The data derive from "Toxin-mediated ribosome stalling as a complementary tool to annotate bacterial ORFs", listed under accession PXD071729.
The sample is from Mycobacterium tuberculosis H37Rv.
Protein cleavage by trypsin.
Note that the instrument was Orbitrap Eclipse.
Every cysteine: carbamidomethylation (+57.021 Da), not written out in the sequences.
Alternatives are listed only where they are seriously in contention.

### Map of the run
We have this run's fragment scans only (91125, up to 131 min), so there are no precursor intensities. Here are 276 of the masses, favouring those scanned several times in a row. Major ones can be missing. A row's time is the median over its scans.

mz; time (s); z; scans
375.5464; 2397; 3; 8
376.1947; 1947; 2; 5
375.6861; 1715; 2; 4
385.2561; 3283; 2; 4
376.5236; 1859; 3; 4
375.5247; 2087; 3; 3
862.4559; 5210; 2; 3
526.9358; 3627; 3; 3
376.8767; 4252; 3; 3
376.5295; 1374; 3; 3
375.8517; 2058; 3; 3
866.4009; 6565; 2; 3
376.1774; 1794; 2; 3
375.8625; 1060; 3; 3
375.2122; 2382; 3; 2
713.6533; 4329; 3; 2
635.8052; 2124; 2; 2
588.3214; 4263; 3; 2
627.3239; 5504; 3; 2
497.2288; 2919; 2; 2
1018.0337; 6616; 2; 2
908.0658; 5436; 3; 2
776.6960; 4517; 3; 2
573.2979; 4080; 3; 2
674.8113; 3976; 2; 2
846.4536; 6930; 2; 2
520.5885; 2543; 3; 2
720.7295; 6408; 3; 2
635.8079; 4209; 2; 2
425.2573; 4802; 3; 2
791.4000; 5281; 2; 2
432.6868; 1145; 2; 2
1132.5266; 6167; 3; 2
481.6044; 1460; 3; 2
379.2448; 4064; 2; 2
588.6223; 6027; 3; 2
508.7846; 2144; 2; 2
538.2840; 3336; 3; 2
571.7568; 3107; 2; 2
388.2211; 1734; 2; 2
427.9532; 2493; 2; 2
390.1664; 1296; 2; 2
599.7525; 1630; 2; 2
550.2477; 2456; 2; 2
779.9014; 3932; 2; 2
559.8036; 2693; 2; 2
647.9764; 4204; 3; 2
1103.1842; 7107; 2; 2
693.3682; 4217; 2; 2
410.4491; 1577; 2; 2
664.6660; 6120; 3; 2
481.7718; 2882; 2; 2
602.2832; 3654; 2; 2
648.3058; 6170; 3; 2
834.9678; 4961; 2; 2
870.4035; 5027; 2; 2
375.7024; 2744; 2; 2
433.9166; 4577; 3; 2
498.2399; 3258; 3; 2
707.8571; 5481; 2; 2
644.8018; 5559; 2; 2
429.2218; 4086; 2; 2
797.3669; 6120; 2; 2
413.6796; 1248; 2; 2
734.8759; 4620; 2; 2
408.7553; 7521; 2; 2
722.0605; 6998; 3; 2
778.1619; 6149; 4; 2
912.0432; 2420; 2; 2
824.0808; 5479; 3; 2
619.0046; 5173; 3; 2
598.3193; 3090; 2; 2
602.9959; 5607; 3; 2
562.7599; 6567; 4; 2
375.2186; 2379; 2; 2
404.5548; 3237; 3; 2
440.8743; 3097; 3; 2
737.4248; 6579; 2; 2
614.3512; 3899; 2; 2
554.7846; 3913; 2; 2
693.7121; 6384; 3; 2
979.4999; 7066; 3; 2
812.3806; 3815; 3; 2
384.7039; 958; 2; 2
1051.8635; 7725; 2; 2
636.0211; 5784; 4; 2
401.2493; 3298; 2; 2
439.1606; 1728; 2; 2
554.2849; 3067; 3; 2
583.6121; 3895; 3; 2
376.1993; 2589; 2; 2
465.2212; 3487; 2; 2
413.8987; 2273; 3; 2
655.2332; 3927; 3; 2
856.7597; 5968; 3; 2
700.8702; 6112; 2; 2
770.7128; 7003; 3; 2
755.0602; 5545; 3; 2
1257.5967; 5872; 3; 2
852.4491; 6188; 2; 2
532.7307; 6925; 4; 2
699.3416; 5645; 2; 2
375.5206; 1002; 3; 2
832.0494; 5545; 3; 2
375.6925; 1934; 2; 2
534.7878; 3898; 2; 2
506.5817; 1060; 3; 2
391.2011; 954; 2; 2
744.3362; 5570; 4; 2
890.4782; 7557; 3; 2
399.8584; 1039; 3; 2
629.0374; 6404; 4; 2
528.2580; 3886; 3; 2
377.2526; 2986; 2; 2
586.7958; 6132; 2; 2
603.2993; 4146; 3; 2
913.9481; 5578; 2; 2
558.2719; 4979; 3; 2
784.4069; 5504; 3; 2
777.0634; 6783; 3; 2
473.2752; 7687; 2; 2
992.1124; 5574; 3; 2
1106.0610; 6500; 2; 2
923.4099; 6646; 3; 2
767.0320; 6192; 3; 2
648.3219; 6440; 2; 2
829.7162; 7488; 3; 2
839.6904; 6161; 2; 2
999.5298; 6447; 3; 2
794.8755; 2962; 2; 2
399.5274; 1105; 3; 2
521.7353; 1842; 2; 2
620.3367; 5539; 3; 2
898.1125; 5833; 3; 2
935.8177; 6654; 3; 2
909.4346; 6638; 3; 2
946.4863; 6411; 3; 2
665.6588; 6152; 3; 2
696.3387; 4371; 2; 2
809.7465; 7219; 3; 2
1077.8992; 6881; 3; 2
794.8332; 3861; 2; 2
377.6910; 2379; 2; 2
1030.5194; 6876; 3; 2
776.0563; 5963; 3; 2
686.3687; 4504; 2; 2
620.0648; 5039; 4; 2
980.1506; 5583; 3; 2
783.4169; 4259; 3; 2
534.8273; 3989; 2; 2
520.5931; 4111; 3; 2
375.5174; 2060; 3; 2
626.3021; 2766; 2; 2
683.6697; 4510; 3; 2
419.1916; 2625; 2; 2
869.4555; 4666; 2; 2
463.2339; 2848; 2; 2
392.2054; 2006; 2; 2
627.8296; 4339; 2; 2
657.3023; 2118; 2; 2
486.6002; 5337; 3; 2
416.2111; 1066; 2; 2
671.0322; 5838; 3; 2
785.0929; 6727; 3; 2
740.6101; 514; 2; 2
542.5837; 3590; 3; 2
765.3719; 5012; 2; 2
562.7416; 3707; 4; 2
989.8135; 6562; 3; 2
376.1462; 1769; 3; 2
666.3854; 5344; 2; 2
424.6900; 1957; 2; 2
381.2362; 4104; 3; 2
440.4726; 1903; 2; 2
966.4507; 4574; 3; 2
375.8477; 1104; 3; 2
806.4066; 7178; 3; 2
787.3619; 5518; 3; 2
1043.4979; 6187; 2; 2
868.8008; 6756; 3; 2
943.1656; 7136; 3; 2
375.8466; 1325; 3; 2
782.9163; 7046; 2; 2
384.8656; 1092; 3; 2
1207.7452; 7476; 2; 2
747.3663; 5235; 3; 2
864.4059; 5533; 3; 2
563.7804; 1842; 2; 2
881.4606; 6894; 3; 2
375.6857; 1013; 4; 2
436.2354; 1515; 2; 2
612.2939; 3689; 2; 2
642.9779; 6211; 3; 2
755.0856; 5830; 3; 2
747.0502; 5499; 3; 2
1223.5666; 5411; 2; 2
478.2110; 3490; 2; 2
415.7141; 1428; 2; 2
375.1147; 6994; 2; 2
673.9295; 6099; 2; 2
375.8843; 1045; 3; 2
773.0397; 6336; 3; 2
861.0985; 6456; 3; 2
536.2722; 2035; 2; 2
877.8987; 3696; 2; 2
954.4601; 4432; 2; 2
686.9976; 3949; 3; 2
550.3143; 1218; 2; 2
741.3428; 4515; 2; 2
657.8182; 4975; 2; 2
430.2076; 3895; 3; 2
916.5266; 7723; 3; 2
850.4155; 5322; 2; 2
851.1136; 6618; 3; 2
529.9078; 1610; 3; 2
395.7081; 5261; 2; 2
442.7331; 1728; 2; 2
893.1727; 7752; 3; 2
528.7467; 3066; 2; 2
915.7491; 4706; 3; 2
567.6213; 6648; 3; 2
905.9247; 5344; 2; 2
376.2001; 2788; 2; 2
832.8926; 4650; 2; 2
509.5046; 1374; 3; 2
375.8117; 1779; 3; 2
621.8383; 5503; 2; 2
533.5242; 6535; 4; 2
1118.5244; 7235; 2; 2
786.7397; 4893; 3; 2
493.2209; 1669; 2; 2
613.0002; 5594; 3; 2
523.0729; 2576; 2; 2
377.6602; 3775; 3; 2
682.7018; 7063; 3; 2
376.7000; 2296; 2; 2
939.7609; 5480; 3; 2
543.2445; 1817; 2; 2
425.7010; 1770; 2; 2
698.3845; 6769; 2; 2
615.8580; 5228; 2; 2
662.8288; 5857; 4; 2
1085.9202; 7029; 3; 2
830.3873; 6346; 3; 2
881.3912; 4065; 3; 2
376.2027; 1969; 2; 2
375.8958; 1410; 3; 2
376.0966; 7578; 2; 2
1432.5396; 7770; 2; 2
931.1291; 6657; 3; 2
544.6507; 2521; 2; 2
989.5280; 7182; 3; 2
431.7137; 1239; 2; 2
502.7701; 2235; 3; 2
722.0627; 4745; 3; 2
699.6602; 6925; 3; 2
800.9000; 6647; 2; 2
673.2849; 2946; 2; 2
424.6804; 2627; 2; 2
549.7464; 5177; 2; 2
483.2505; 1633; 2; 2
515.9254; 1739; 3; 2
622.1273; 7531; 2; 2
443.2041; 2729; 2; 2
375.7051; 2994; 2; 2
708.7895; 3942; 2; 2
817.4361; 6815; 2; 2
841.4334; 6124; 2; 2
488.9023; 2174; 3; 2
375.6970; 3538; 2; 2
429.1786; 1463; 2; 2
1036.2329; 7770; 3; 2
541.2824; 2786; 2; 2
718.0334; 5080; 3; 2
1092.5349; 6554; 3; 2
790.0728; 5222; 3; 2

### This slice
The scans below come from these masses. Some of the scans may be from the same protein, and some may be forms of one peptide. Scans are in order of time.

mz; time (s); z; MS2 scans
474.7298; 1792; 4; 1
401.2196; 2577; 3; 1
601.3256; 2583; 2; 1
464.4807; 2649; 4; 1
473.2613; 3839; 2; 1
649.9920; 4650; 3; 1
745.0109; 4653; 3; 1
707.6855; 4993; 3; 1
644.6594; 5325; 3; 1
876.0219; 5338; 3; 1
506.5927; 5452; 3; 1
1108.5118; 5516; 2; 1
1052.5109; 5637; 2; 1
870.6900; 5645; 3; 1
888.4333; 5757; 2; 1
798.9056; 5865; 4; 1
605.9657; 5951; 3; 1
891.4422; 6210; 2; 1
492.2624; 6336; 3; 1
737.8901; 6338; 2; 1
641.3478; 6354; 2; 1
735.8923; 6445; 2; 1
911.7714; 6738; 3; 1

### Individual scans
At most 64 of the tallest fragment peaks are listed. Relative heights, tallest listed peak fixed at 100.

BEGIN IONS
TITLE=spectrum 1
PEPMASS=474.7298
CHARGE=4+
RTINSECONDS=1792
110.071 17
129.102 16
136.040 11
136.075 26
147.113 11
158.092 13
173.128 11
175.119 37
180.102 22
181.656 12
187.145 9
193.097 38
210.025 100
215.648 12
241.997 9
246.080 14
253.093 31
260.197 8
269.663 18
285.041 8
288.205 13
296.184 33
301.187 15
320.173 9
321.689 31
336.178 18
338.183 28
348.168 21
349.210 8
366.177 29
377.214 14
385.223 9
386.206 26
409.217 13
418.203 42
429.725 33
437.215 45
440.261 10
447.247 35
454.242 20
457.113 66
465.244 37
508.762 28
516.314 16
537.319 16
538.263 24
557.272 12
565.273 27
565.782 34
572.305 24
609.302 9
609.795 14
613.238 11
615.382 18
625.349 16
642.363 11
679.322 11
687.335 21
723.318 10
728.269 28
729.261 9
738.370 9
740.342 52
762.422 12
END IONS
Suggested sequence: HDLAQNSNSASEPDRVR
Estimated confidence: 99%
Alternative assignments: none in contention
Source protein: Pyruvate dehydrogenase E1 component (aceE, P9WIS9)
Peak labels:
| m/z | ion |
|---|---|
| 175.119 | y1 |
| 215.648 | y3^2+ |
| 642.363 | y5 |
| 321.689 | y5^2+ |
| 386.206 | y6^2+ |
| 429.725 | y7^2+ |
| 465.244 | y8^2+ |
| 508.762 | y9^2+ |
| 565.782 | y10^2+ |
| 609.302 | y11^2+ |
| 253.093 | b2 |
| 366.177 | b3 |
| 437.215 | b4 |
| 565.273 | b5 |
| 679.322 | b6 |
| 158.092 | y1-17 |
| 625.349 | y5-17 |
| 557.272 | y10-17^2+ |
| 348.168 | b3-18 |
| 338.183 | a3 |
| 409.217 | a4 |
| 110.071 | imm. H |

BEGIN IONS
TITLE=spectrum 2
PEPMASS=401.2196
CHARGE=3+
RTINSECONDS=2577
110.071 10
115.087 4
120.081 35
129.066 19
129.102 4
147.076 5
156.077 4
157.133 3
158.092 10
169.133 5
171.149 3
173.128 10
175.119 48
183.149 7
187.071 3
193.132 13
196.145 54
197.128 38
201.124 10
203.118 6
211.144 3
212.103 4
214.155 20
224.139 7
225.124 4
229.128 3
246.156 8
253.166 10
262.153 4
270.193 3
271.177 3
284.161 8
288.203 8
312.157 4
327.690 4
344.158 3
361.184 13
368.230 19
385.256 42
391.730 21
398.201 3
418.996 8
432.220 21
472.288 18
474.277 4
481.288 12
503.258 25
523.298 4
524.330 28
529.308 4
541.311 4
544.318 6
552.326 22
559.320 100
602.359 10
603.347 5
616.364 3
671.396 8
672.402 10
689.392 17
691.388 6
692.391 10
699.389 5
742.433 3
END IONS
Suggested sequence: LRPNAFAAGER
Estimated confidence: 99%
Alternative assignments: none in contention
Source protein: HTH-type transcriptional regulator MmpR5 (mmpR5, I6Y8F7)
Peak labels:
| m/z | ion |
|---|---|
| 175.119 | y1 |
| 361.184 | y3 |
| 432.220 | y4 |
| 503.258 | y5 |
| 270.193 | b2 |
| 481.288 | b4 |
| 552.326 | b5 |
| 699.389 | b6 |
| 158.092 | y1-17 |
| 344.158 | y3-17 |
| 253.166 | b2-17 |
| 524.330 | a5 |
| 671.396 | a6 |
| 120.081 | imm. F |

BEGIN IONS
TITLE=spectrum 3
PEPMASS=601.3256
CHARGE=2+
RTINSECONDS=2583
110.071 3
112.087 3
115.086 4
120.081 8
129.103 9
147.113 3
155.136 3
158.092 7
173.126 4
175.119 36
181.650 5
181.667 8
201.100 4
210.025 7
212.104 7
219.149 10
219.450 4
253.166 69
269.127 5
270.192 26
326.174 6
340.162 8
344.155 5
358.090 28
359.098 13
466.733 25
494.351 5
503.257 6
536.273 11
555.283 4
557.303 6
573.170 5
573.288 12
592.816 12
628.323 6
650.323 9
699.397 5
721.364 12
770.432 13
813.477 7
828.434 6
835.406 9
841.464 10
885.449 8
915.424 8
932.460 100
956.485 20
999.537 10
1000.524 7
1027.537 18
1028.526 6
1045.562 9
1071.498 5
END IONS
The same neutral mass as scan 2, in a different charge state and at about the same time. The peaks in common include scan 2's b2, b6, y1 and y5.
Suggested sequence: LRPNAFAAGER
Estimated confidence: 99%
Alternative assignments: none in contention
Source protein: HTH-type transcriptional regulator MmpR5 (mmpR5, I6Y8F7)
Peak labels:
| m/z | ion |
|---|---|
| 175.119 | y1 |
| 503.257 | y5 |
| 650.323 | y6 |
| 721.364 | y7 |
| 835.406 | y8 |
| 932.460 | y9 |
| 466.733 | y9^2+ |
| 270.192 | b2 |
| 699.397 | b6 |
| 770.432 | b7 |
| 841.464 | b8 |
| 1027.537 | b10 |
| 158.092 | y1-17 |
| 344.155 | y3-17 |
| 915.424 | y9-17 |
| 536.273 | y10-17^2+ |
| 253.166 | b2-17 |
| 813.477 | a8 |
| 999.537 | a10 |
| 592.816 | precursor-17^2+ |
| 212.104 | PN internal |
| 112.087 | imm. R-17 |
| 120.081 | imm. F |

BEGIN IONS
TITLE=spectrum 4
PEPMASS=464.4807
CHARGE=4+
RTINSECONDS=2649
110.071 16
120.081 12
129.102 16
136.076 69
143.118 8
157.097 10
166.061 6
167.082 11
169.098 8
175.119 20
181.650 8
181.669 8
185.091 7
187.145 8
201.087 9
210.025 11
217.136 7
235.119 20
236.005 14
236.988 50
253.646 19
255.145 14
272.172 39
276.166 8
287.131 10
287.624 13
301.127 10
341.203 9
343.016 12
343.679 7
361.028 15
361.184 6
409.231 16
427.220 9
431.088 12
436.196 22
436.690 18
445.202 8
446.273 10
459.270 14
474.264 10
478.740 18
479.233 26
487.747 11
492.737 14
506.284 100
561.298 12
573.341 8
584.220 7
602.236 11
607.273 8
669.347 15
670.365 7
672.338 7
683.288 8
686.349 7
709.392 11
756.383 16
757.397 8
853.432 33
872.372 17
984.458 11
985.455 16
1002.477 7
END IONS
Suggested sequence: QEHSHVGGGLPSYPHPR
Estimated confidence: 99%
Alternative assignments: none in contention
Source protein: Pyruvate dehydrogenase E1 component (aceE, P9WIS9)
Peak labels:
| m/z | ion |
|---|---|
| 175.119 | y1 |
| 272.172 | y2 |
| 409.231 | y3 |
| 506.284 | y4 |
| 253.646 | y4^2+ |
| 669.347 | y5 |
| 756.383 | y6 |
| 853.432 | y7 |
| 427.220 | y7^2+ |
| 445.202 | b9^2+ |
| 1002.477 | b10 |
| 255.145 | y2-17 |
| 602.236 | b5-17 |
| 301.127 | b5-18^2+ |
| 872.372 | b9-17 |
| 436.196 | b9-18^2+ |
| 436.690 | b9-17^2+ |
| 984.458 | b10-18 |
| 985.455 | b10-17 |
| 492.737 | b10-18^2+ |
| 129.102 | VG-28 internal |
| 157.097 | VG internal |
| 167.082 | PS-18 internal |
| 185.091 | PS internal |
| 235.119 | PH internal |
| 110.071 | imm. H |
| 136.076 | imm. Y |

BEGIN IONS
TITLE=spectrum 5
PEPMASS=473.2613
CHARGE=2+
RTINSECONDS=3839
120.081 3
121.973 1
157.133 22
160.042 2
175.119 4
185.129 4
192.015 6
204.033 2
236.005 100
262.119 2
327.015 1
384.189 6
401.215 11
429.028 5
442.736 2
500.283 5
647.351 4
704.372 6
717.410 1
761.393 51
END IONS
Suggested sequence: ALGGFVPER
Estimated confidence: 99%
Alternative assignments: none in contention
Source protein: Pyruvate dehydrogenase E1 component (aceE, P9WIS9)
Peak labels:
| m/z | ion |
|---|---|
| 175.119 | y1 |
| 401.215 | y3 |
| 500.283 | y4 |
| 647.351 | y5 |
| 704.372 | y6 |
| 761.393 | y7 |
| 185.129 | b2 |
| 384.189 | y3-17 |
| 157.133 | a2 |
| 262.119 | GGF internal |
| 120.081 | imm. F |

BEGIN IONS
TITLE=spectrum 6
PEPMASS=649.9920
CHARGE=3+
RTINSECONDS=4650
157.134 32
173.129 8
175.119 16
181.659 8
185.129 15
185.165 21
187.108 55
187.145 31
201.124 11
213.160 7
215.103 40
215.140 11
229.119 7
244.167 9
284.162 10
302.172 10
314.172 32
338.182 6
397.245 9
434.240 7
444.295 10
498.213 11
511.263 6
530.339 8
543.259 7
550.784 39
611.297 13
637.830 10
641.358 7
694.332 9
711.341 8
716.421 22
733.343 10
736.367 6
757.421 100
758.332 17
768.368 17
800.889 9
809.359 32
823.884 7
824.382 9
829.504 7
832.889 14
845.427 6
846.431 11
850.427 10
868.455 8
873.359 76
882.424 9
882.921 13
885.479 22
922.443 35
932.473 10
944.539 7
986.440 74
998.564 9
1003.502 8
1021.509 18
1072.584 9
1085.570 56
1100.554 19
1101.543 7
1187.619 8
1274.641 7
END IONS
Suggested sequence: ALVENM(ox)SDQDIWNLKR
Estimated confidence: 99%
Alternative assignments: none in contention
Source protein: Pyruvate dehydrogenase E1 component (aceE, P9WIS9)
Peak labels:
| m/z | ion |
|---|---|
| 175.119 | y1 |
| 530.339 | y4 |
| 716.421 | y5 |
| 829.504 | y6 |
| 944.539 | y7 |
| 1072.584 | y8 |
| 1187.619 | y9 |
| 1274.641 | y10 |
| 637.830 | y10^2+ |
| 711.341 | y11^2+ |
| 768.368 | y12^2+ |
| 832.889 | y13^2+ |
| 882.424 | y14^2+ |
| 185.129 | b2 |
| 736.367 | y12-64^2+ |
| 800.889 | y13-64^2+ |
| 823.884 | y13-18^2+ |
| 824.382 | y13-17^2+ |
| 850.427 | y14-64^2+ |
| 157.134 | a2 |
| 543.259 | QDIW internal |
| 882.921 | y14^2+ 13C |
Probably co-isolated: DVVIDM(ox)LCYR, charge 2, m/z 650.31; its peaks: b2 215.103, b3 314.172, y2 338.182, y3 498.213, y4 611.297, y5 758.332, y6 873.359, y7 986.440

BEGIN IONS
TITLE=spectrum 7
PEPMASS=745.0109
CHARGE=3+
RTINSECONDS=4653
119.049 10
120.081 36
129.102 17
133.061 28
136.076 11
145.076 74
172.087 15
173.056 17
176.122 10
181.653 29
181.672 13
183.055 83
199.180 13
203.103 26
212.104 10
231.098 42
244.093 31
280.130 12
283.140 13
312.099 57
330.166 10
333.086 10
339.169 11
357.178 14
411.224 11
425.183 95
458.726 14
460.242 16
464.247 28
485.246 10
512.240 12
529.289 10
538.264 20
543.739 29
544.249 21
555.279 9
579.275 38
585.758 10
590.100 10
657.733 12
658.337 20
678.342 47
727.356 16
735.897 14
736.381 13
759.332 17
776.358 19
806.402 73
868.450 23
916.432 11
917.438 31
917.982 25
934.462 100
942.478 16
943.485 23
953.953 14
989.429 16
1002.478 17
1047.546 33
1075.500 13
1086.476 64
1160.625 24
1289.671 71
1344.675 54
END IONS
Suggested sequence: DGALVNLM(ox)NTTPDGDYQTYK at M+1
Estimated confidence: 90%
Alternative assignments: none in contention
Source protein: Pyruvate dehydrogenase E1 component (aceE, P9WIS9)
Peak labels:
| m/z | ion |
|---|---|
| 411.224 | y3 |
| 989.429 | y8 |
| 1086.476 | y9 |
| 543.739 | y9^2+ |
| 173.056 | b2 |
| 244.093 | b3 |
| 357.178 | b4 |
| 129.102 | y1-18 |
| 585.758 | y10-17^2+ |
| 339.169 | b4-18 |
| 136.076 | imm. Y |

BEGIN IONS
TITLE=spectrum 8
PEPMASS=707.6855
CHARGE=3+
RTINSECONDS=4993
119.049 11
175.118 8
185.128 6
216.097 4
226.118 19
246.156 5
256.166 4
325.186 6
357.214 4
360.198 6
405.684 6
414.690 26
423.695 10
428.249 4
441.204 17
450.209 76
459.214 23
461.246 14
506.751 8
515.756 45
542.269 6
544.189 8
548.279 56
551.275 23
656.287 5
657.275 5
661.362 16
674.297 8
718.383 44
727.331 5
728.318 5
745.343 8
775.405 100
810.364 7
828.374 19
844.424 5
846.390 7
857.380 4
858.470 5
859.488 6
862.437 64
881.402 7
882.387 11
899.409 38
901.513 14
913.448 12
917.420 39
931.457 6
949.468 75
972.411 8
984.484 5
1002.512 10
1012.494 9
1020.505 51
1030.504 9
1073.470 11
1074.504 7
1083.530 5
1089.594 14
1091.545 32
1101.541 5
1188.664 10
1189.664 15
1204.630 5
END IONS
Suggested sequence: QSSEELATALAASSGGISTNAR
Estimated confidence: 99%
Alternative assignments: none in contention
Source protein: HTH-type transcriptional regulator MmpR5 (mmpR5, I6Y8F7)
Peak labels:
| m/z | ion |
|---|---|
| 175.118 | y1 |
| 246.156 | y2 |
| 360.198 | y3 |
| 461.246 | y4 |
| 548.279 | y5 |
| 661.362 | y6 |
| 718.383 | y7 |
| 775.405 | y8 |
| 862.437 | y9 |
| 949.468 | y10 |
| 1020.505 | y11 |
| 1091.545 | y12 |
| 1204.630 | y13 |
| 216.097 | b2 |
| 674.297 | b6 |
| 745.343 | b7 |
| 846.390 | b8 |
| 917.420 | b9 |
| 1030.504 | b10 |
| 1101.541 | b11 |
| 844.424 | y9-18 |
| 931.457 | y10-18 |
| 544.189 | b5-17 |
| 656.287 | b6-18 |
| 657.275 | b6-17 |
| 727.331 | b7-18 |
| 828.374 | b8-18 |
| 899.409 | b9-18 |
| 1012.494 | b10-18 |
| 1083.530 | b11-18 |
| 1002.512 | a10 |
| 185.128 | LA internal |
| 256.166 | ALA internal |
| 357.214 | LATA internal |

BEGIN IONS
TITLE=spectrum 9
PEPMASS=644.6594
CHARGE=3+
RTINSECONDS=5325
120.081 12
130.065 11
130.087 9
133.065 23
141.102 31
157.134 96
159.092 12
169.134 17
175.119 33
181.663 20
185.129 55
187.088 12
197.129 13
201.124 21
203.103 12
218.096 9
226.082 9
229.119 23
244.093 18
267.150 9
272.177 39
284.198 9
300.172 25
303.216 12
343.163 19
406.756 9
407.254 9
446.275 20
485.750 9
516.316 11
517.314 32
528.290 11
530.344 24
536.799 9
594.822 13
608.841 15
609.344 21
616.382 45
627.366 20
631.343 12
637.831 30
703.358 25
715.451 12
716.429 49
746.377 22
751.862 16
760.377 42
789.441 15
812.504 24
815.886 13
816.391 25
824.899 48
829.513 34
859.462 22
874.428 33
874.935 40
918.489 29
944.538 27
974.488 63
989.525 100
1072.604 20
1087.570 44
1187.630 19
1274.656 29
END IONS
Against scan 6, the neutral mass is about 16.00 Da lighter. The peaks in common include scan 6's y4, y5, y6, y7, y8, y9, y10 and y10^2+. Shifted by that mass, divided by the ion's charge: that scan's y11^2+ to 703.358, y12^2+ to 760.377, y13^2+ to 824.899, y14^2+ to 874.428.
Suggested sequence: ALVENMSDQDIWNLKR
Estimated confidence: 99%
Alternative assignments: none in contention
Source protein: Pyruvate dehydrogenase E1 component (aceE, P9WIS9)
Peak labels:
| m/z | ion |
|---|---|
| 175.119 | y1 |
| 303.216 | y2 |
| 530.344 | y4 |
| 716.429 | y5 |
| 829.513 | y6 |
| 944.538 | y7 |
| 1072.604 | y8 |
| 536.799 | y8^2+ |
| 1187.630 | y9 |
| 1274.656 | y10 |
| 637.831 | y10^2+ |
| 703.358 | y11^2+ |
| 760.377 | y12^2+ |
| 824.899 | y13^2+ |
| 874.428 | y14^2+ |
| 185.129 | b2 |
| 284.198 | b3 |
| 528.290 | y8-17^2+ |
| 751.862 | y12-17^2+ |
| 815.886 | y13-18^2+ |
| 816.391 | y13-17^2+ |
| 157.134 | a2 |
| 201.124 | VE-28 internal |
| 226.082 | EN-18 internal |
| 229.119 | VE internal |
| 244.093 | EN internal |
| 272.177 | IW-28 internal |
| 300.172 | IW internal |
| 343.163 | VEN internal |
| 159.092 | imm. W |
| 874.935 | y14^2+ 13C |

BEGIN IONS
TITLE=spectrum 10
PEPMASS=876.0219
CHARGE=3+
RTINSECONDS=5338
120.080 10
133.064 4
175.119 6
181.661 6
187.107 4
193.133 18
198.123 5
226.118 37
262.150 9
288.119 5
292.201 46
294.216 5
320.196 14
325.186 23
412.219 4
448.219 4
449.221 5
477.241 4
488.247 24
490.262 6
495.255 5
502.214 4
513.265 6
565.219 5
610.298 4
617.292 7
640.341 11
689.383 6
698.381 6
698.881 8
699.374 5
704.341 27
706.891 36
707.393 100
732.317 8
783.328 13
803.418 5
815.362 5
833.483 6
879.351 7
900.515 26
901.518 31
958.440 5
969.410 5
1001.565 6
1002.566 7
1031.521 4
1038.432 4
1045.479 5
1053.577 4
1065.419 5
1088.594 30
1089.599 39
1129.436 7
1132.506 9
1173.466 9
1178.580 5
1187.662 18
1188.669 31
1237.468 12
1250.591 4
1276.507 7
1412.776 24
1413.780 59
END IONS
Suggested sequence: DTSDQHVWCFLGDGEM(ox)DEPESR
Estimated confidence: 90%
Alternative assignments: none in contention
Source protein: Pyruvate dehydrogenase E1 component (aceE, P9WIS9)
Peak labels:
| m/z | ion |
|---|---|
| 175.119 | y1 |
| 262.150 | y2 |
| 488.247 | y4 |
| 617.292 | y5 |
| 732.317 | y6 |
| 879.351 | y7 |
| 1065.419 | y9 |
| 1237.468 | y11 |
| 783.328 | b7 |
| 969.410 | b8 |
| 1129.436 | b9 |
| 565.219 | b9^2+ |
| 1276.507 | b10 |
| 1173.466 | y11-64 |
| 120.080 | imm. F |

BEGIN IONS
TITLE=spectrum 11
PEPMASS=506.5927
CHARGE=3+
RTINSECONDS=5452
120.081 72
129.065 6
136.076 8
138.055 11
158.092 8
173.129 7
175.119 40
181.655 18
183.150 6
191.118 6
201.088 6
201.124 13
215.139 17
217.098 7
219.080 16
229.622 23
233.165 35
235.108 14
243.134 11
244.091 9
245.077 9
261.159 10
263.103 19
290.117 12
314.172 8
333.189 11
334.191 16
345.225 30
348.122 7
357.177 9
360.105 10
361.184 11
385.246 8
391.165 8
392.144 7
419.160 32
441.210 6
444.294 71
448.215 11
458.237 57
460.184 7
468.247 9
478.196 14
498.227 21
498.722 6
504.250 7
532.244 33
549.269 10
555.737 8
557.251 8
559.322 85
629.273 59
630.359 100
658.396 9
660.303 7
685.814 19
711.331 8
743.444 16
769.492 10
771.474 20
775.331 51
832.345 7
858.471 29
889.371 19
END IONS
Suggested sequence: AM(ox)AELQDLADVGLR
Estimated confidence: 99%
Alternative assignments: none in contention
Source protein: HTH-type transcriptional regulator MmpR5 (mmpR5, I6Y8F7)
Peak labels:
| m/z | ion |
|---|---|
| 175.119 | y1 |
| 345.225 | y3 |
| 444.294 | y4 |
| 559.322 | y5 |
| 630.359 | y6 |
| 743.444 | y7 |
| 858.471 | y8 |
| 219.080 | b2 |
| 290.117 | b3 |
| 419.160 | b4 |
| 532.244 | b5 |
| 660.303 | b6 |
| 775.331 | b7 |
| 158.092 | y1-17 |
| 468.247 | b5-64 |
| 711.331 | b7-64 |
| 391.165 | a4 |
| 504.250 | a5 |
| 201.088 | AE internal |
| 215.139 | EL-28 internal |
| 243.134 | EL internal |
| 244.091 | QD internal |
| 314.172 | AEL internal |
| 348.122 | M(ox)AE internal |
| 357.177 | LQD internal |

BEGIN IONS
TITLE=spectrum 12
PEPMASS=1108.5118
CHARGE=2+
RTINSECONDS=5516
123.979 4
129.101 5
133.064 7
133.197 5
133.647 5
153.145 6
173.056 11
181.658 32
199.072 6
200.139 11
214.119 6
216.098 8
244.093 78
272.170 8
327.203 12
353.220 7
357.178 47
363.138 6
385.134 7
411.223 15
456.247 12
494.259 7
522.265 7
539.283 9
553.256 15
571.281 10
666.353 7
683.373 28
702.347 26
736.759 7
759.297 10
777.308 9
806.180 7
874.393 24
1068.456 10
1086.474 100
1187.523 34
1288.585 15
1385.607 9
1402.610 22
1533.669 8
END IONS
Suggested sequence: DGALVNLMNTTPDGDYQTYK
Estimated confidence: 99%
Alternative assignments: none in contention
Source protein: Pyruvate dehydrogenase E1 component (aceE, P9WIS9)
Peak labels:
| m/z | ion |
|---|---|
| 411.223 | y3 |
| 539.283 | y4 |
| 702.347 | y5 |
| 874.393 | y7 |
| 1086.474 | y9 |
| 1187.523 | y10 |
| 1402.610 | y12 |
| 173.056 | b2 |
| 244.093 | b3 |
| 357.178 | b4 |
| 456.247 | b5 |
| 683.373 | b7 |
| 129.101 | y1-18 |
| 1068.456 | y9-18 |
| 553.256 | b6-17 |
| 666.353 | b7-17 |
| 216.098 | a3 |
| 214.119 | VN internal |
| 327.203 | LVN internal |
| 385.134 | PDGD internal |

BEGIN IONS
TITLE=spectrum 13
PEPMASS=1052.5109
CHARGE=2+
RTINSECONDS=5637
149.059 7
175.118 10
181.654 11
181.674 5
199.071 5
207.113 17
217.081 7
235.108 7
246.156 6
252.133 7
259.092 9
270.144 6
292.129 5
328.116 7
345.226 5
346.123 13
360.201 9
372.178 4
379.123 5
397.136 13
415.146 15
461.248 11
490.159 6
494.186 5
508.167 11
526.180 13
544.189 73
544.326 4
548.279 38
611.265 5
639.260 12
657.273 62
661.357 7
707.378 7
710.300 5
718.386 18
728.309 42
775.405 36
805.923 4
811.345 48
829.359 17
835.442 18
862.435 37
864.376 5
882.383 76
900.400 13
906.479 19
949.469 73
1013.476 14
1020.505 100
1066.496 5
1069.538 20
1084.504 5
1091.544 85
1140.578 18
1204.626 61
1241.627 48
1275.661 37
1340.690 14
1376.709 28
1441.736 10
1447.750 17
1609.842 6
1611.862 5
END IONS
Relative to scan 8, this peptide measures about 17.03 Da lighter. Shared peaks include scan 8's y6, y7, y8, y9, y10, y11, y12 and y13. Shifted by that mass: scan 8's b2 to 199.071, b6 to 657.273, b7 to 728.309, b8 to 829.359, b9 to 900.400.
Suggested sequence: (pyro)-QSSEELATALAASSGGISTNAR
Estimated confidence: 99%
Alternative assignments: none in contention
Source protein: HTH-type transcriptional regulator MmpR5 (mmpR5, I6Y8F7)
Peak labels:
| m/z | ion |
|---|---|
| 175.118 | y1 |
| 246.156 | y2 |
| 360.201 | y3 |
| 461.248 | y4 |
| 548.279 | y5 |
| 661.357 | y6 |
| 718.386 | y7 |
| 775.405 | y8 |
| 862.435 | y9 |
| 949.469 | y10 |
| 1020.505 | y11 |
| 1091.544 | y12 |
| 1204.626 | y13 |
| 1275.661 | y14 |
| 1376.709 | y15 |
| 1447.750 | y16 |
| 199.071 | b2 |
| 415.146 | b4 |
| 544.189 | b5 |
| 657.273 | b6 |
| 728.309 | b7 |
| 829.359 | b8 |
| 900.400 | b9 |
| 1013.476 | b10 |
| 1084.504 | b11 |
| 397.136 | b4-18 |
| 526.180 | b5-18 |
| 639.260 | b6-18 |
| 710.300 | b7-18 |
| 811.345 | b8-18 |
| 882.383 | b9-18 |
| 1066.496 | b11-18 |
| 217.081 | SE internal |
| 259.092 | EE internal |
| 328.116 | SEE-18 internal |
| 346.123 | SEE internal |
| 372.178 | EEL internal |
Probably co-isolated: SFGSDPATVTAYAGAYAQGLR, charge 2, m/z 1052.01; its peaks: b2 235.108, b3 292.129, y3 345.226, b5 494.186, y8 835.442, y9 906.479, y10 1069.538, y11 1140.578, y12 1241.627, y13 1340.690, y14 1441.736, y16 1609.842

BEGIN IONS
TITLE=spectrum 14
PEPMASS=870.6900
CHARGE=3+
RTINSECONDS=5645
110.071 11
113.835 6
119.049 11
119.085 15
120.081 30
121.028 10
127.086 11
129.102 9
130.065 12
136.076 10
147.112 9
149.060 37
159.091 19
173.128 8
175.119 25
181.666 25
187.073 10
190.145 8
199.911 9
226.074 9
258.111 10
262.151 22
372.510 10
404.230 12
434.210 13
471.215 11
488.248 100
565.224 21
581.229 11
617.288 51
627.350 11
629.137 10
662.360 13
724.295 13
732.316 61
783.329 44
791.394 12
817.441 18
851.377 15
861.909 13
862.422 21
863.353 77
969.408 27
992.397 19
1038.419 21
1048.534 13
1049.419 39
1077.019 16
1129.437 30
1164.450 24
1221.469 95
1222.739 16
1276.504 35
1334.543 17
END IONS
Relative to scan 10, this peptide measures about 16.00 Da lighter. Shared peaks include that scan's b9, b9^2+, b10, y1, y2, y4, y5 and y6. Shifted by that mass: scan 10's y7 to 863.353, y9 to 1049.419, y11 to 1221.469.
Suggested sequence: DTSDQHVWCFLGDGEMDEPESR
Estimated confidence: 99%
Alternative assignments: none in contention
Source protein: Pyruvate dehydrogenase E1 component (aceE, P9WIS9)
Peak labels:
| m/z | ion |
|---|---|
| 175.119 | y1 |
| 262.151 | y2 |
| 488.248 | y4 |
| 617.288 | y5 |
| 732.316 | y6 |
| 863.353 | y7 |
| 992.397 | y8 |
| 1049.419 | y9 |
| 1164.450 | y10 |
| 1221.469 | y11 |
| 1334.543 | y12 |
| 783.329 | b7 |
| 969.408 | b8 |
| 1129.437 | b9 |
| 565.224 | b9^2+ |
| 1276.504 | b10 |
| 471.215 | y4-17 |
| 187.073 | GE internal |
| 110.071 | imm. H |
| 120.081 | imm. F |
| 159.091 | imm. W |

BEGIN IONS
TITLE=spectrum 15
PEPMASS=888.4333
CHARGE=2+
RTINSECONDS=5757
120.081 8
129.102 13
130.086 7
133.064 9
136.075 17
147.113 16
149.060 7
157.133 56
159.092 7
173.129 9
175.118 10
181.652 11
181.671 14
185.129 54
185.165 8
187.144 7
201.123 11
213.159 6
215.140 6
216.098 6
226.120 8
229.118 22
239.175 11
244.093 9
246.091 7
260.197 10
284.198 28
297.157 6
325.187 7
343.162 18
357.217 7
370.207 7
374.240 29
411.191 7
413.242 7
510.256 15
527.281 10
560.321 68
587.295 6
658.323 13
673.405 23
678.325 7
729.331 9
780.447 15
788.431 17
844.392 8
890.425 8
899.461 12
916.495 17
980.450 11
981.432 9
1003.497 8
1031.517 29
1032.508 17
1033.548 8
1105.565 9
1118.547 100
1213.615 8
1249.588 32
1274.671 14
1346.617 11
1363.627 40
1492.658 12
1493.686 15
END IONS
Relative to scan 9, this peptide measures about 156.10 Da lighter. Recurring here: that scan's b2 and b3. Moved by the same mass: that scan's y2 to 147.113 (y1 here), y4 to 374.240 (y3 here), y5 to 560.321 (y4 here), y6 to 673.405 (y5 here), y7 to 788.431 (y6 here).
Suggested sequence: ALVENMSDQDIWNLK
Estimated confidence: 99%
Alternative assignments: none in contention
Source protein: Pyruvate dehydrogenase E1 component (aceE, P9WIS9)
Peak labels:
| m/z | ion |
|---|---|
| 147.113 | y1 |
| 260.197 | y2 |
| 374.240 | y3 |
| 560.321 | y4 |
| 673.405 | y5 |
| 788.431 | y6 |
| 916.495 | y7 |
| 1031.517 | y8 |
| 1118.547 | y9 |
| 1249.588 | y10 |
| 1363.627 | y11 |
| 1492.658 | y12 |
| 185.129 | b2 |
| 284.198 | b3 |
| 413.242 | b4 |
| 527.281 | b5 |
| 658.323 | b6 |
| 129.102 | y1-18 |
| 130.086 | y1-17 |
| 357.217 | y3-17 |
| 899.461 | y7-17 |
| 1346.617 | y11-17 |
| 844.392 | y14-17^2+ |
| 510.256 | b5-17 |
| 157.133 | a2 |
| 185.165 | LV-28 internal |
| 201.123 | VE-28 internal |
| 213.159 | LV internal |
| 216.098 | EN-28 internal |
| 229.118 | VE internal |
| 244.093 | EN internal |
| 246.091 | NM internal |
| 343.162 | VEN internal |
| 159.092 | imm. W |

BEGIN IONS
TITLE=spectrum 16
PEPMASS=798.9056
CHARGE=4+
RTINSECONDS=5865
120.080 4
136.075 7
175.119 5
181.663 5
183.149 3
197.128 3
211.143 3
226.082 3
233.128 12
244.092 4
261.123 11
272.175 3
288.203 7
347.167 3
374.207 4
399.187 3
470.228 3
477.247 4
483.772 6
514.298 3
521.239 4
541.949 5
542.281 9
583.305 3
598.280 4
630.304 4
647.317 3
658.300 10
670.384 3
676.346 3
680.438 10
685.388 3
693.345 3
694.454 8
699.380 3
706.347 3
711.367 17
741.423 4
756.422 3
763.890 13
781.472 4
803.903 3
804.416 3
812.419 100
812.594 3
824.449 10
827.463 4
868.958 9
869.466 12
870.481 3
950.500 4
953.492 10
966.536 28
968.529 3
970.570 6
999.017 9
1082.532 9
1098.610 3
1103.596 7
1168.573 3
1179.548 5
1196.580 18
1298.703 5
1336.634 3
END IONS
Suggested sequence: IPVSDAQLEENPYLPPYYHPGLNAPEIR
Estimated confidence: 99%
Alternative assignments: none in contention
Source protein: Pyruvate dehydrogenase E1 component (aceE, P9WIS9)
Peak labels:
| m/z | ion |
|---|---|
| 175.119 | y1 |
| 288.203 | y2 |
| 514.298 | y4 |
| 699.380 | y6 |
| 966.536 | y9 |
| 483.772 | y9^2+ |
| 1103.596 | y10 |
| 477.247 | y12^3+ |
| 763.890 | y13^2+ |
| 812.419 | y14^2+ |
| 541.949 | y14^3+ |
| 868.958 | y15^2+ |
| 950.500 | y16^2+ |
| 999.017 | y17^2+ |
| 211.143 | b2 |
| 583.305 | b6 |
| 711.367 | b7 |
| 824.449 | b8 |
| 953.492 | b9 |
| 1082.532 | b10 |
| 1196.580 | b11 |
| 803.903 | y14-17^2+ |
| 1179.548 | b11-17 |
| 183.149 | a2 |
| 197.128 | PV internal |
| 226.082 | EN-18 internal |
| 233.128 | PY-28 internal |
| 244.092 | EN internal |
| 261.123 | PY internal |
| 374.207 | PYL internal |
| 399.187 | PVSD internal |
| 470.228 | PVSDA internal |
| 521.239 | PPYY internal |
| 598.280 | PVSDAQ internal |
| 658.300 | PPYYH internal |
| 136.075 | imm. Y |
| 542.281 | y14^3+ 13C |
| 869.466 | y15^2+ 13C |

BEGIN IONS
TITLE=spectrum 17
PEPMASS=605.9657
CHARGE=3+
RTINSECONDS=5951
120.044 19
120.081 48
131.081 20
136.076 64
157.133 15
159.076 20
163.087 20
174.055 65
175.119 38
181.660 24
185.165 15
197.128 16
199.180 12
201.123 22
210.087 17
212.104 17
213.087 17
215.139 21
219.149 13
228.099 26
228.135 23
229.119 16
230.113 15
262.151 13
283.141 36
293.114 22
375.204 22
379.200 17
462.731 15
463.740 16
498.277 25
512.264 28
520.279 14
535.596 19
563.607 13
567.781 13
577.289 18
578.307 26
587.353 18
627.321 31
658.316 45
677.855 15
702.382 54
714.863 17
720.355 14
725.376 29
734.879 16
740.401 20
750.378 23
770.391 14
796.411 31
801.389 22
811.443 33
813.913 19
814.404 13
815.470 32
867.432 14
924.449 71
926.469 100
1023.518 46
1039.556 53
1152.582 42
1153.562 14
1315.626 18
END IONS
Suggested sequence: ASSAALYEVGFNHFFR
Estimated confidence: 99%
Alternative assignments: none in contention
Source protein: Pyruvate dehydrogenase E1 component (aceE, P9WIS9)
Peak labels:
| m/z | ion |
|---|---|
| 175.119 | y1 |
| 720.355 | y5 |
| 867.432 | y6 |
| 924.449 | y7 |
| 462.731 | y7^2+ |
| 1023.518 | y8 |
| 512.264 | y8^2+ |
| 1315.626 | y10 |
| 658.316 | y10^2+ |
| 714.863 | y11^2+ |
| 750.378 | y12^2+ |
| 159.076 | b2 |
| 567.781 | y9-18^2+ |
| 228.099 | b3-18 |
| 131.081 | a2 |
| 212.104 | SAA-18 internal |
| 230.113 | SAA internal |
| 120.081 | imm. F |
| 136.076 | imm. Y |

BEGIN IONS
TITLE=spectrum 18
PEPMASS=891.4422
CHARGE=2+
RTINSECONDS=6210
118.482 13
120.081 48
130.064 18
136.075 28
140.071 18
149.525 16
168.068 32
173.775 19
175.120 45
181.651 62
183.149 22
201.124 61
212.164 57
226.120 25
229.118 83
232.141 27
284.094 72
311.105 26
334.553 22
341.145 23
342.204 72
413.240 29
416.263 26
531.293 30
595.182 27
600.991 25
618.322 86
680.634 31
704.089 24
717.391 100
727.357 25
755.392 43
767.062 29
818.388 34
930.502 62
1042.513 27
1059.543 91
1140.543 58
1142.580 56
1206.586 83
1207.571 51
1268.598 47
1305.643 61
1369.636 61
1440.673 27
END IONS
Suggested sequence: DLLAYM(ox)ENVVSDALGR
Estimated confidence: 99%
Alternative assignments: none in contention
Source protein: HTH-type transcriptional regulator MmpR5 (mmpR5, I6Y8F7)
Peak labels:
| m/z | ion |
|---|---|
| 175.120 | y1 |
| 232.141 | y2 |
| 416.263 | y4 |
| 531.293 | y5 |
| 618.322 | y6 |
| 717.391 | y7 |
| 930.502 | y9 |
| 1059.543 | y10 |
| 1206.586 | y11 |
| 1369.636 | y12 |
| 1440.673 | y13 |
| 229.118 | b2 |
| 342.204 | b3 |
| 413.240 | b4 |
| 1042.513 | y10-17 |
| 1142.580 | y11-64 |
| 1305.643 | y12-64 |
| 201.124 | a2 |
| 311.105 | YM(ox) internal |
| 136.075 | imm. Y |

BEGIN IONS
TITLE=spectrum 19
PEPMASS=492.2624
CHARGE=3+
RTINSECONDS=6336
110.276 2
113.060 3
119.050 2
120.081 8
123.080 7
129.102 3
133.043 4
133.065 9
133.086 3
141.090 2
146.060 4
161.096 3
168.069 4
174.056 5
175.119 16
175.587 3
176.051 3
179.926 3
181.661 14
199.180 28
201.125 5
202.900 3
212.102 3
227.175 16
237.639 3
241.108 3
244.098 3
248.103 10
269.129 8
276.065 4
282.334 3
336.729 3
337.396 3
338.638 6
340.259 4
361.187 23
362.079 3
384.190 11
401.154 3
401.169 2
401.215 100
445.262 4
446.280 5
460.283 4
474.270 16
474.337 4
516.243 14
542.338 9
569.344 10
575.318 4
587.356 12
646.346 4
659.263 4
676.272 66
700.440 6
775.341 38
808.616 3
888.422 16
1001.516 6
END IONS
Suggested sequence: LLGW(kyn)LLVCDPER
Estimated confidence: 90%
Alternative assignments: none in contention
Source protein: HTH-type transcriptional regulator MmpR5 (mmpR5, I6Y8F7)
Peak labels:
| m/z | ion |
|---|---|
| 175.119 | y1 |
| 401.215 | y3 |
| 516.243 | y4 |
| 676.272 | y5 |
| 338.638 | y5^2+ |
| 775.341 | y6 |
| 888.422 | y7 |
| 1001.516 | y8 |
| 227.175 | b2 |
| 474.270 | b4 |
| 587.356 | b5 |
| 700.440 | b6 |
| 384.190 | y3-17 |
| 569.344 | b5-18 |
| 199.180 | a2 |
| 446.280 | a4 |
| 248.103 | GW(kyn) internal |
| 276.065 | CD internal |
| 361.187 | LGW(kyn) internal |
| 133.043 | imm. C(cam) |

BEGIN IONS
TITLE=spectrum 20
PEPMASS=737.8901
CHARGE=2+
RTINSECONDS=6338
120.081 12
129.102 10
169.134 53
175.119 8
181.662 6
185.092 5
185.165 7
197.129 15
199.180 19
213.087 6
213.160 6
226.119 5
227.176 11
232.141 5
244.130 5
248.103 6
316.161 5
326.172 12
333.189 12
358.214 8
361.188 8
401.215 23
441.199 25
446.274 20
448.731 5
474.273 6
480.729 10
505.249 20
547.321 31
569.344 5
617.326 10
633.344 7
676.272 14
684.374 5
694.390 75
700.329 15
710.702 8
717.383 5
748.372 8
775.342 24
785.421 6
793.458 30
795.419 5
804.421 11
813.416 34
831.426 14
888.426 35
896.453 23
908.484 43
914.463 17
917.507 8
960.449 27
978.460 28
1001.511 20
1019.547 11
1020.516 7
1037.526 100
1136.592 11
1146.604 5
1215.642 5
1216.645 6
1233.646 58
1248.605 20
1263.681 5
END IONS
The same neutral mass as scan 19, in a different charge state and at about the same time. Recurring here: that scan's b2, b4, y1, y3, y5, y6, y7 and y8.
Suggested sequence: LLGW(kyn)LLVCDPER
Estimated confidence: 90%
Alternative assignments: none in contention
Source protein: HTH-type transcriptional regulator MmpR5 (mmpR5, I6Y8F7)
Peak labels:
| m/z | ion |
|---|---|
| 175.119 | y1 |
| 401.215 | y3 |
| 676.272 | y5 |
| 775.342 | y6 |
| 888.426 | y7 |
| 1001.511 | y8 |
| 1248.605 | y10 |
| 227.176 | b2 |
| 474.273 | b4 |
| 569.344 | b5-18 |
| 199.180 | a2 |
| 446.274 | a4 |

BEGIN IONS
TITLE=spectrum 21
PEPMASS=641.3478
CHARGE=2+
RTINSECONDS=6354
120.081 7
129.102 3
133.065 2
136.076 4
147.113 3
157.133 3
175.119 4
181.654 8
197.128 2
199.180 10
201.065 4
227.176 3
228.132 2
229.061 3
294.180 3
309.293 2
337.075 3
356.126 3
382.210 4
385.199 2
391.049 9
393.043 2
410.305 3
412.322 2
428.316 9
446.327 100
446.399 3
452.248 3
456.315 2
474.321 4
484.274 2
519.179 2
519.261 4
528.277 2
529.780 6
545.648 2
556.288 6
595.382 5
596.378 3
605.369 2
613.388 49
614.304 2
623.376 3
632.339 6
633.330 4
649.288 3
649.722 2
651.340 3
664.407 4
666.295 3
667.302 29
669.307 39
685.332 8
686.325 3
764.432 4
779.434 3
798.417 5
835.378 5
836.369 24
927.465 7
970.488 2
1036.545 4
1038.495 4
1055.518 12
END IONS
Suggested sequence: IIQELESFFR
Estimated confidence: 99%
Alternative assignments: none in contention
Source protein: Pyruvate dehydrogenase E1 component (aceE, P9WIS9)
Peak labels:
| m/z | ion |
|---|---|
| 175.119 | y1 |
| 556.288 | y4 |
| 685.332 | y5 |
| 798.417 | y6 |
| 927.465 | y7 |
| 1055.518 | y8 |
| 227.176 | b2 |
| 484.274 | b4 |
| 1038.495 | y8-17 |
| 519.261 | y8-18^2+ |
| 199.180 | a2 |
| 632.339 | precursor-18^2+ |
| 120.081 | imm. F |

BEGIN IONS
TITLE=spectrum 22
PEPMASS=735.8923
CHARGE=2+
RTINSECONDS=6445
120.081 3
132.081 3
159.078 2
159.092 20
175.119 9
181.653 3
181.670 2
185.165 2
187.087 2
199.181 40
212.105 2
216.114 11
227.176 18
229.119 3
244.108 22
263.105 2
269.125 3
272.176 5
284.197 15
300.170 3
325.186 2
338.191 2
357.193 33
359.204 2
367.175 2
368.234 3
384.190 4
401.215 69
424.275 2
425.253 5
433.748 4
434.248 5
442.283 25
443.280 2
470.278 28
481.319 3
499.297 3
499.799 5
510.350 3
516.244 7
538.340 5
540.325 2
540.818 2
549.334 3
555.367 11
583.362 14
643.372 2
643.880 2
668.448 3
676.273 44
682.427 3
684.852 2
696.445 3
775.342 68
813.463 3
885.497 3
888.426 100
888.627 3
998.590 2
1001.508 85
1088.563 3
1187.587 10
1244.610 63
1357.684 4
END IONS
Compared with scan 19, the neutral mass is about 4.00 Da lighter. Shared peaks include scan 19's b2, y1, y3, y4, y5, y6, y7 and y8. Moved by the same mass: scan 19's b4 to 470.278, b5 to 583.362, b6 to 696.445.
Suggested sequence: LLGWLLVCDPER
Estimated confidence: 99%
Alternative assignments: none in contention
Source protein: HTH-type transcriptional regulator MmpR5 (mmpR5, I6Y8F7)
Peak labels:
| m/z | ion |
|---|---|
| 175.119 | y1 |
| 401.215 | y3 |
| 516.244 | y4 |
| 676.273 | y5 |
| 775.342 | y6 |
| 888.426 | y7 |
| 1001.508 | y8 |
| 1187.587 | y9 |
| 1244.610 | y10 |
| 1357.684 | y11 |
| 227.176 | b2 |
| 284.197 | b3 |
| 470.278 | b4 |
| 583.362 | b5 |
| 696.445 | b6 |
| 384.190 | y3-17 |
| 199.181 | a2 |
| 442.283 | a4 |
| 555.367 | a5 |
| 668.448 | a6 |
| 216.114 | GW-28 internal |
| 244.108 | GW internal |
| 272.176 | WL-28 internal |
| 300.170 | WL internal |
| 357.193 | LGW internal |
| 159.092 | imm. W |

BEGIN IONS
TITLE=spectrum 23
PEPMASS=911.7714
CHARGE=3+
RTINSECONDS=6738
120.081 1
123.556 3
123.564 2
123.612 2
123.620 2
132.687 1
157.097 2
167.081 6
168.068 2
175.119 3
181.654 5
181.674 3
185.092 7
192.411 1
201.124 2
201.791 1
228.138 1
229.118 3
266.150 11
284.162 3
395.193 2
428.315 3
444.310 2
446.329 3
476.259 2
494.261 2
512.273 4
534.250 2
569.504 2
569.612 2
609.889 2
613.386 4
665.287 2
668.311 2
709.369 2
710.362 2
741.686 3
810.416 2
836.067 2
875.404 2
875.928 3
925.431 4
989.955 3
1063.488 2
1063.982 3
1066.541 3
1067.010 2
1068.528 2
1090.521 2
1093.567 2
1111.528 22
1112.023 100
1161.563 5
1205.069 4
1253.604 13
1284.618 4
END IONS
Suggested sequence: EM(ox)RDLLAYMENVVSDALGRYSQ(deam)R
Estimated confidence: 40%
Alternative assignments: EMRDLLAYM(ox)ENVVSDALGRYSQ(deam)R - 25%
The site of the modification is ambiguous.
Source protein: HTH-type transcriptional regulator MmpR5 (mmpR5, I6Y8F7), if the peptide is right
Peak labels for the first candidate:
| m/z | ion |
|---|---|
| 175.119 | y1 |
| 710.362 | y5 |
| 476.259 | y8^2+ |
| 1066.541 | y9 |
| 1093.567 | y19^2+ |
| 1090.521 | b19^2+ |

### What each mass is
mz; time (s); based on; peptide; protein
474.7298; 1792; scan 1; HDLAQNSNSASEPDRVR; aceE
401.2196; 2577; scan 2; LRPNAFAAGER; mmpR5
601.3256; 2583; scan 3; LRPNAFAAGER; mmpR5
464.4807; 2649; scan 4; QEHSHVGGGLPSYPHPR; aceE
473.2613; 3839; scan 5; ALGGFVPER; aceE
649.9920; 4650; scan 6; ALVENM(ox)SDQDIWNLKR; aceE
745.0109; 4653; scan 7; DGALVNLM(ox)NTTPDGDYQTYK at M+1; aceE
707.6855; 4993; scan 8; QSSEELATALAASSGGISTNAR; mmpR5
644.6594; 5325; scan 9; ALVENMSDQDIWNLKR; aceE
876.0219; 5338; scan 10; DTSDQHVWCFLGDGEM(ox)DEPESR; aceE
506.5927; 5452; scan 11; AM(ox)AELQDLADVGLR; mmpR5
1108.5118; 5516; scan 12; DGALVNLMNTTPDGDYQTYK; aceE
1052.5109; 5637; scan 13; (pyro)-QSSEELATALAASSGGISTNAR; mmpR5
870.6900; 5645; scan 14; DTSDQHVWCFLGDGEMDEPESR; aceE
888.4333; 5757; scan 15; ALVENMSDQDIWNLK; aceE
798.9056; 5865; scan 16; IPVSDAQLEENPYLPPYYHPGLNAPEIR; aceE
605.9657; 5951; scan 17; ASSAALYEVGFNHFFR; aceE
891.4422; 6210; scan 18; DLLAYM(ox)ENVVSDALGR; mmpR5
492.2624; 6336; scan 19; LLGW(kyn)LLVCDPER; mmpR5
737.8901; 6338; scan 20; LLGW(kyn)LLVCDPER; mmpR5
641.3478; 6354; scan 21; IIQELESFFR; aceE
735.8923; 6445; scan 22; LLGWLLVCDPER; mmpR5
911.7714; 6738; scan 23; EM(ox)RDLLAYMENVVSDALGRYSQ(deam)R (only a guess); mmpR5, if the peptide is right

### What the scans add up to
- Scans 1, 4, 5, 6, 7, 9, 10, 12, 14, 15, 16, 17 and 21: 10 peptides of Pyruvate dehydrogenase E1 component (aceE, P9WIS9). These scans cover residues 8-24, 139-154, 195-211, 248-269, 304-313, 337-356, 376-391, 456-483 and 491-499 of its 930 residues.
- Scans 2, 3, 8, 11, 13, 18, 19, 20 and 22: 5 peptides of HTH-type transcriptional regulator MmpR5 (mmpR5, I6Y8F7). These scans cover residues 39-72, 95-105, 110-123 and 141-156 of its 165 residues. Scan 23 may belong here too.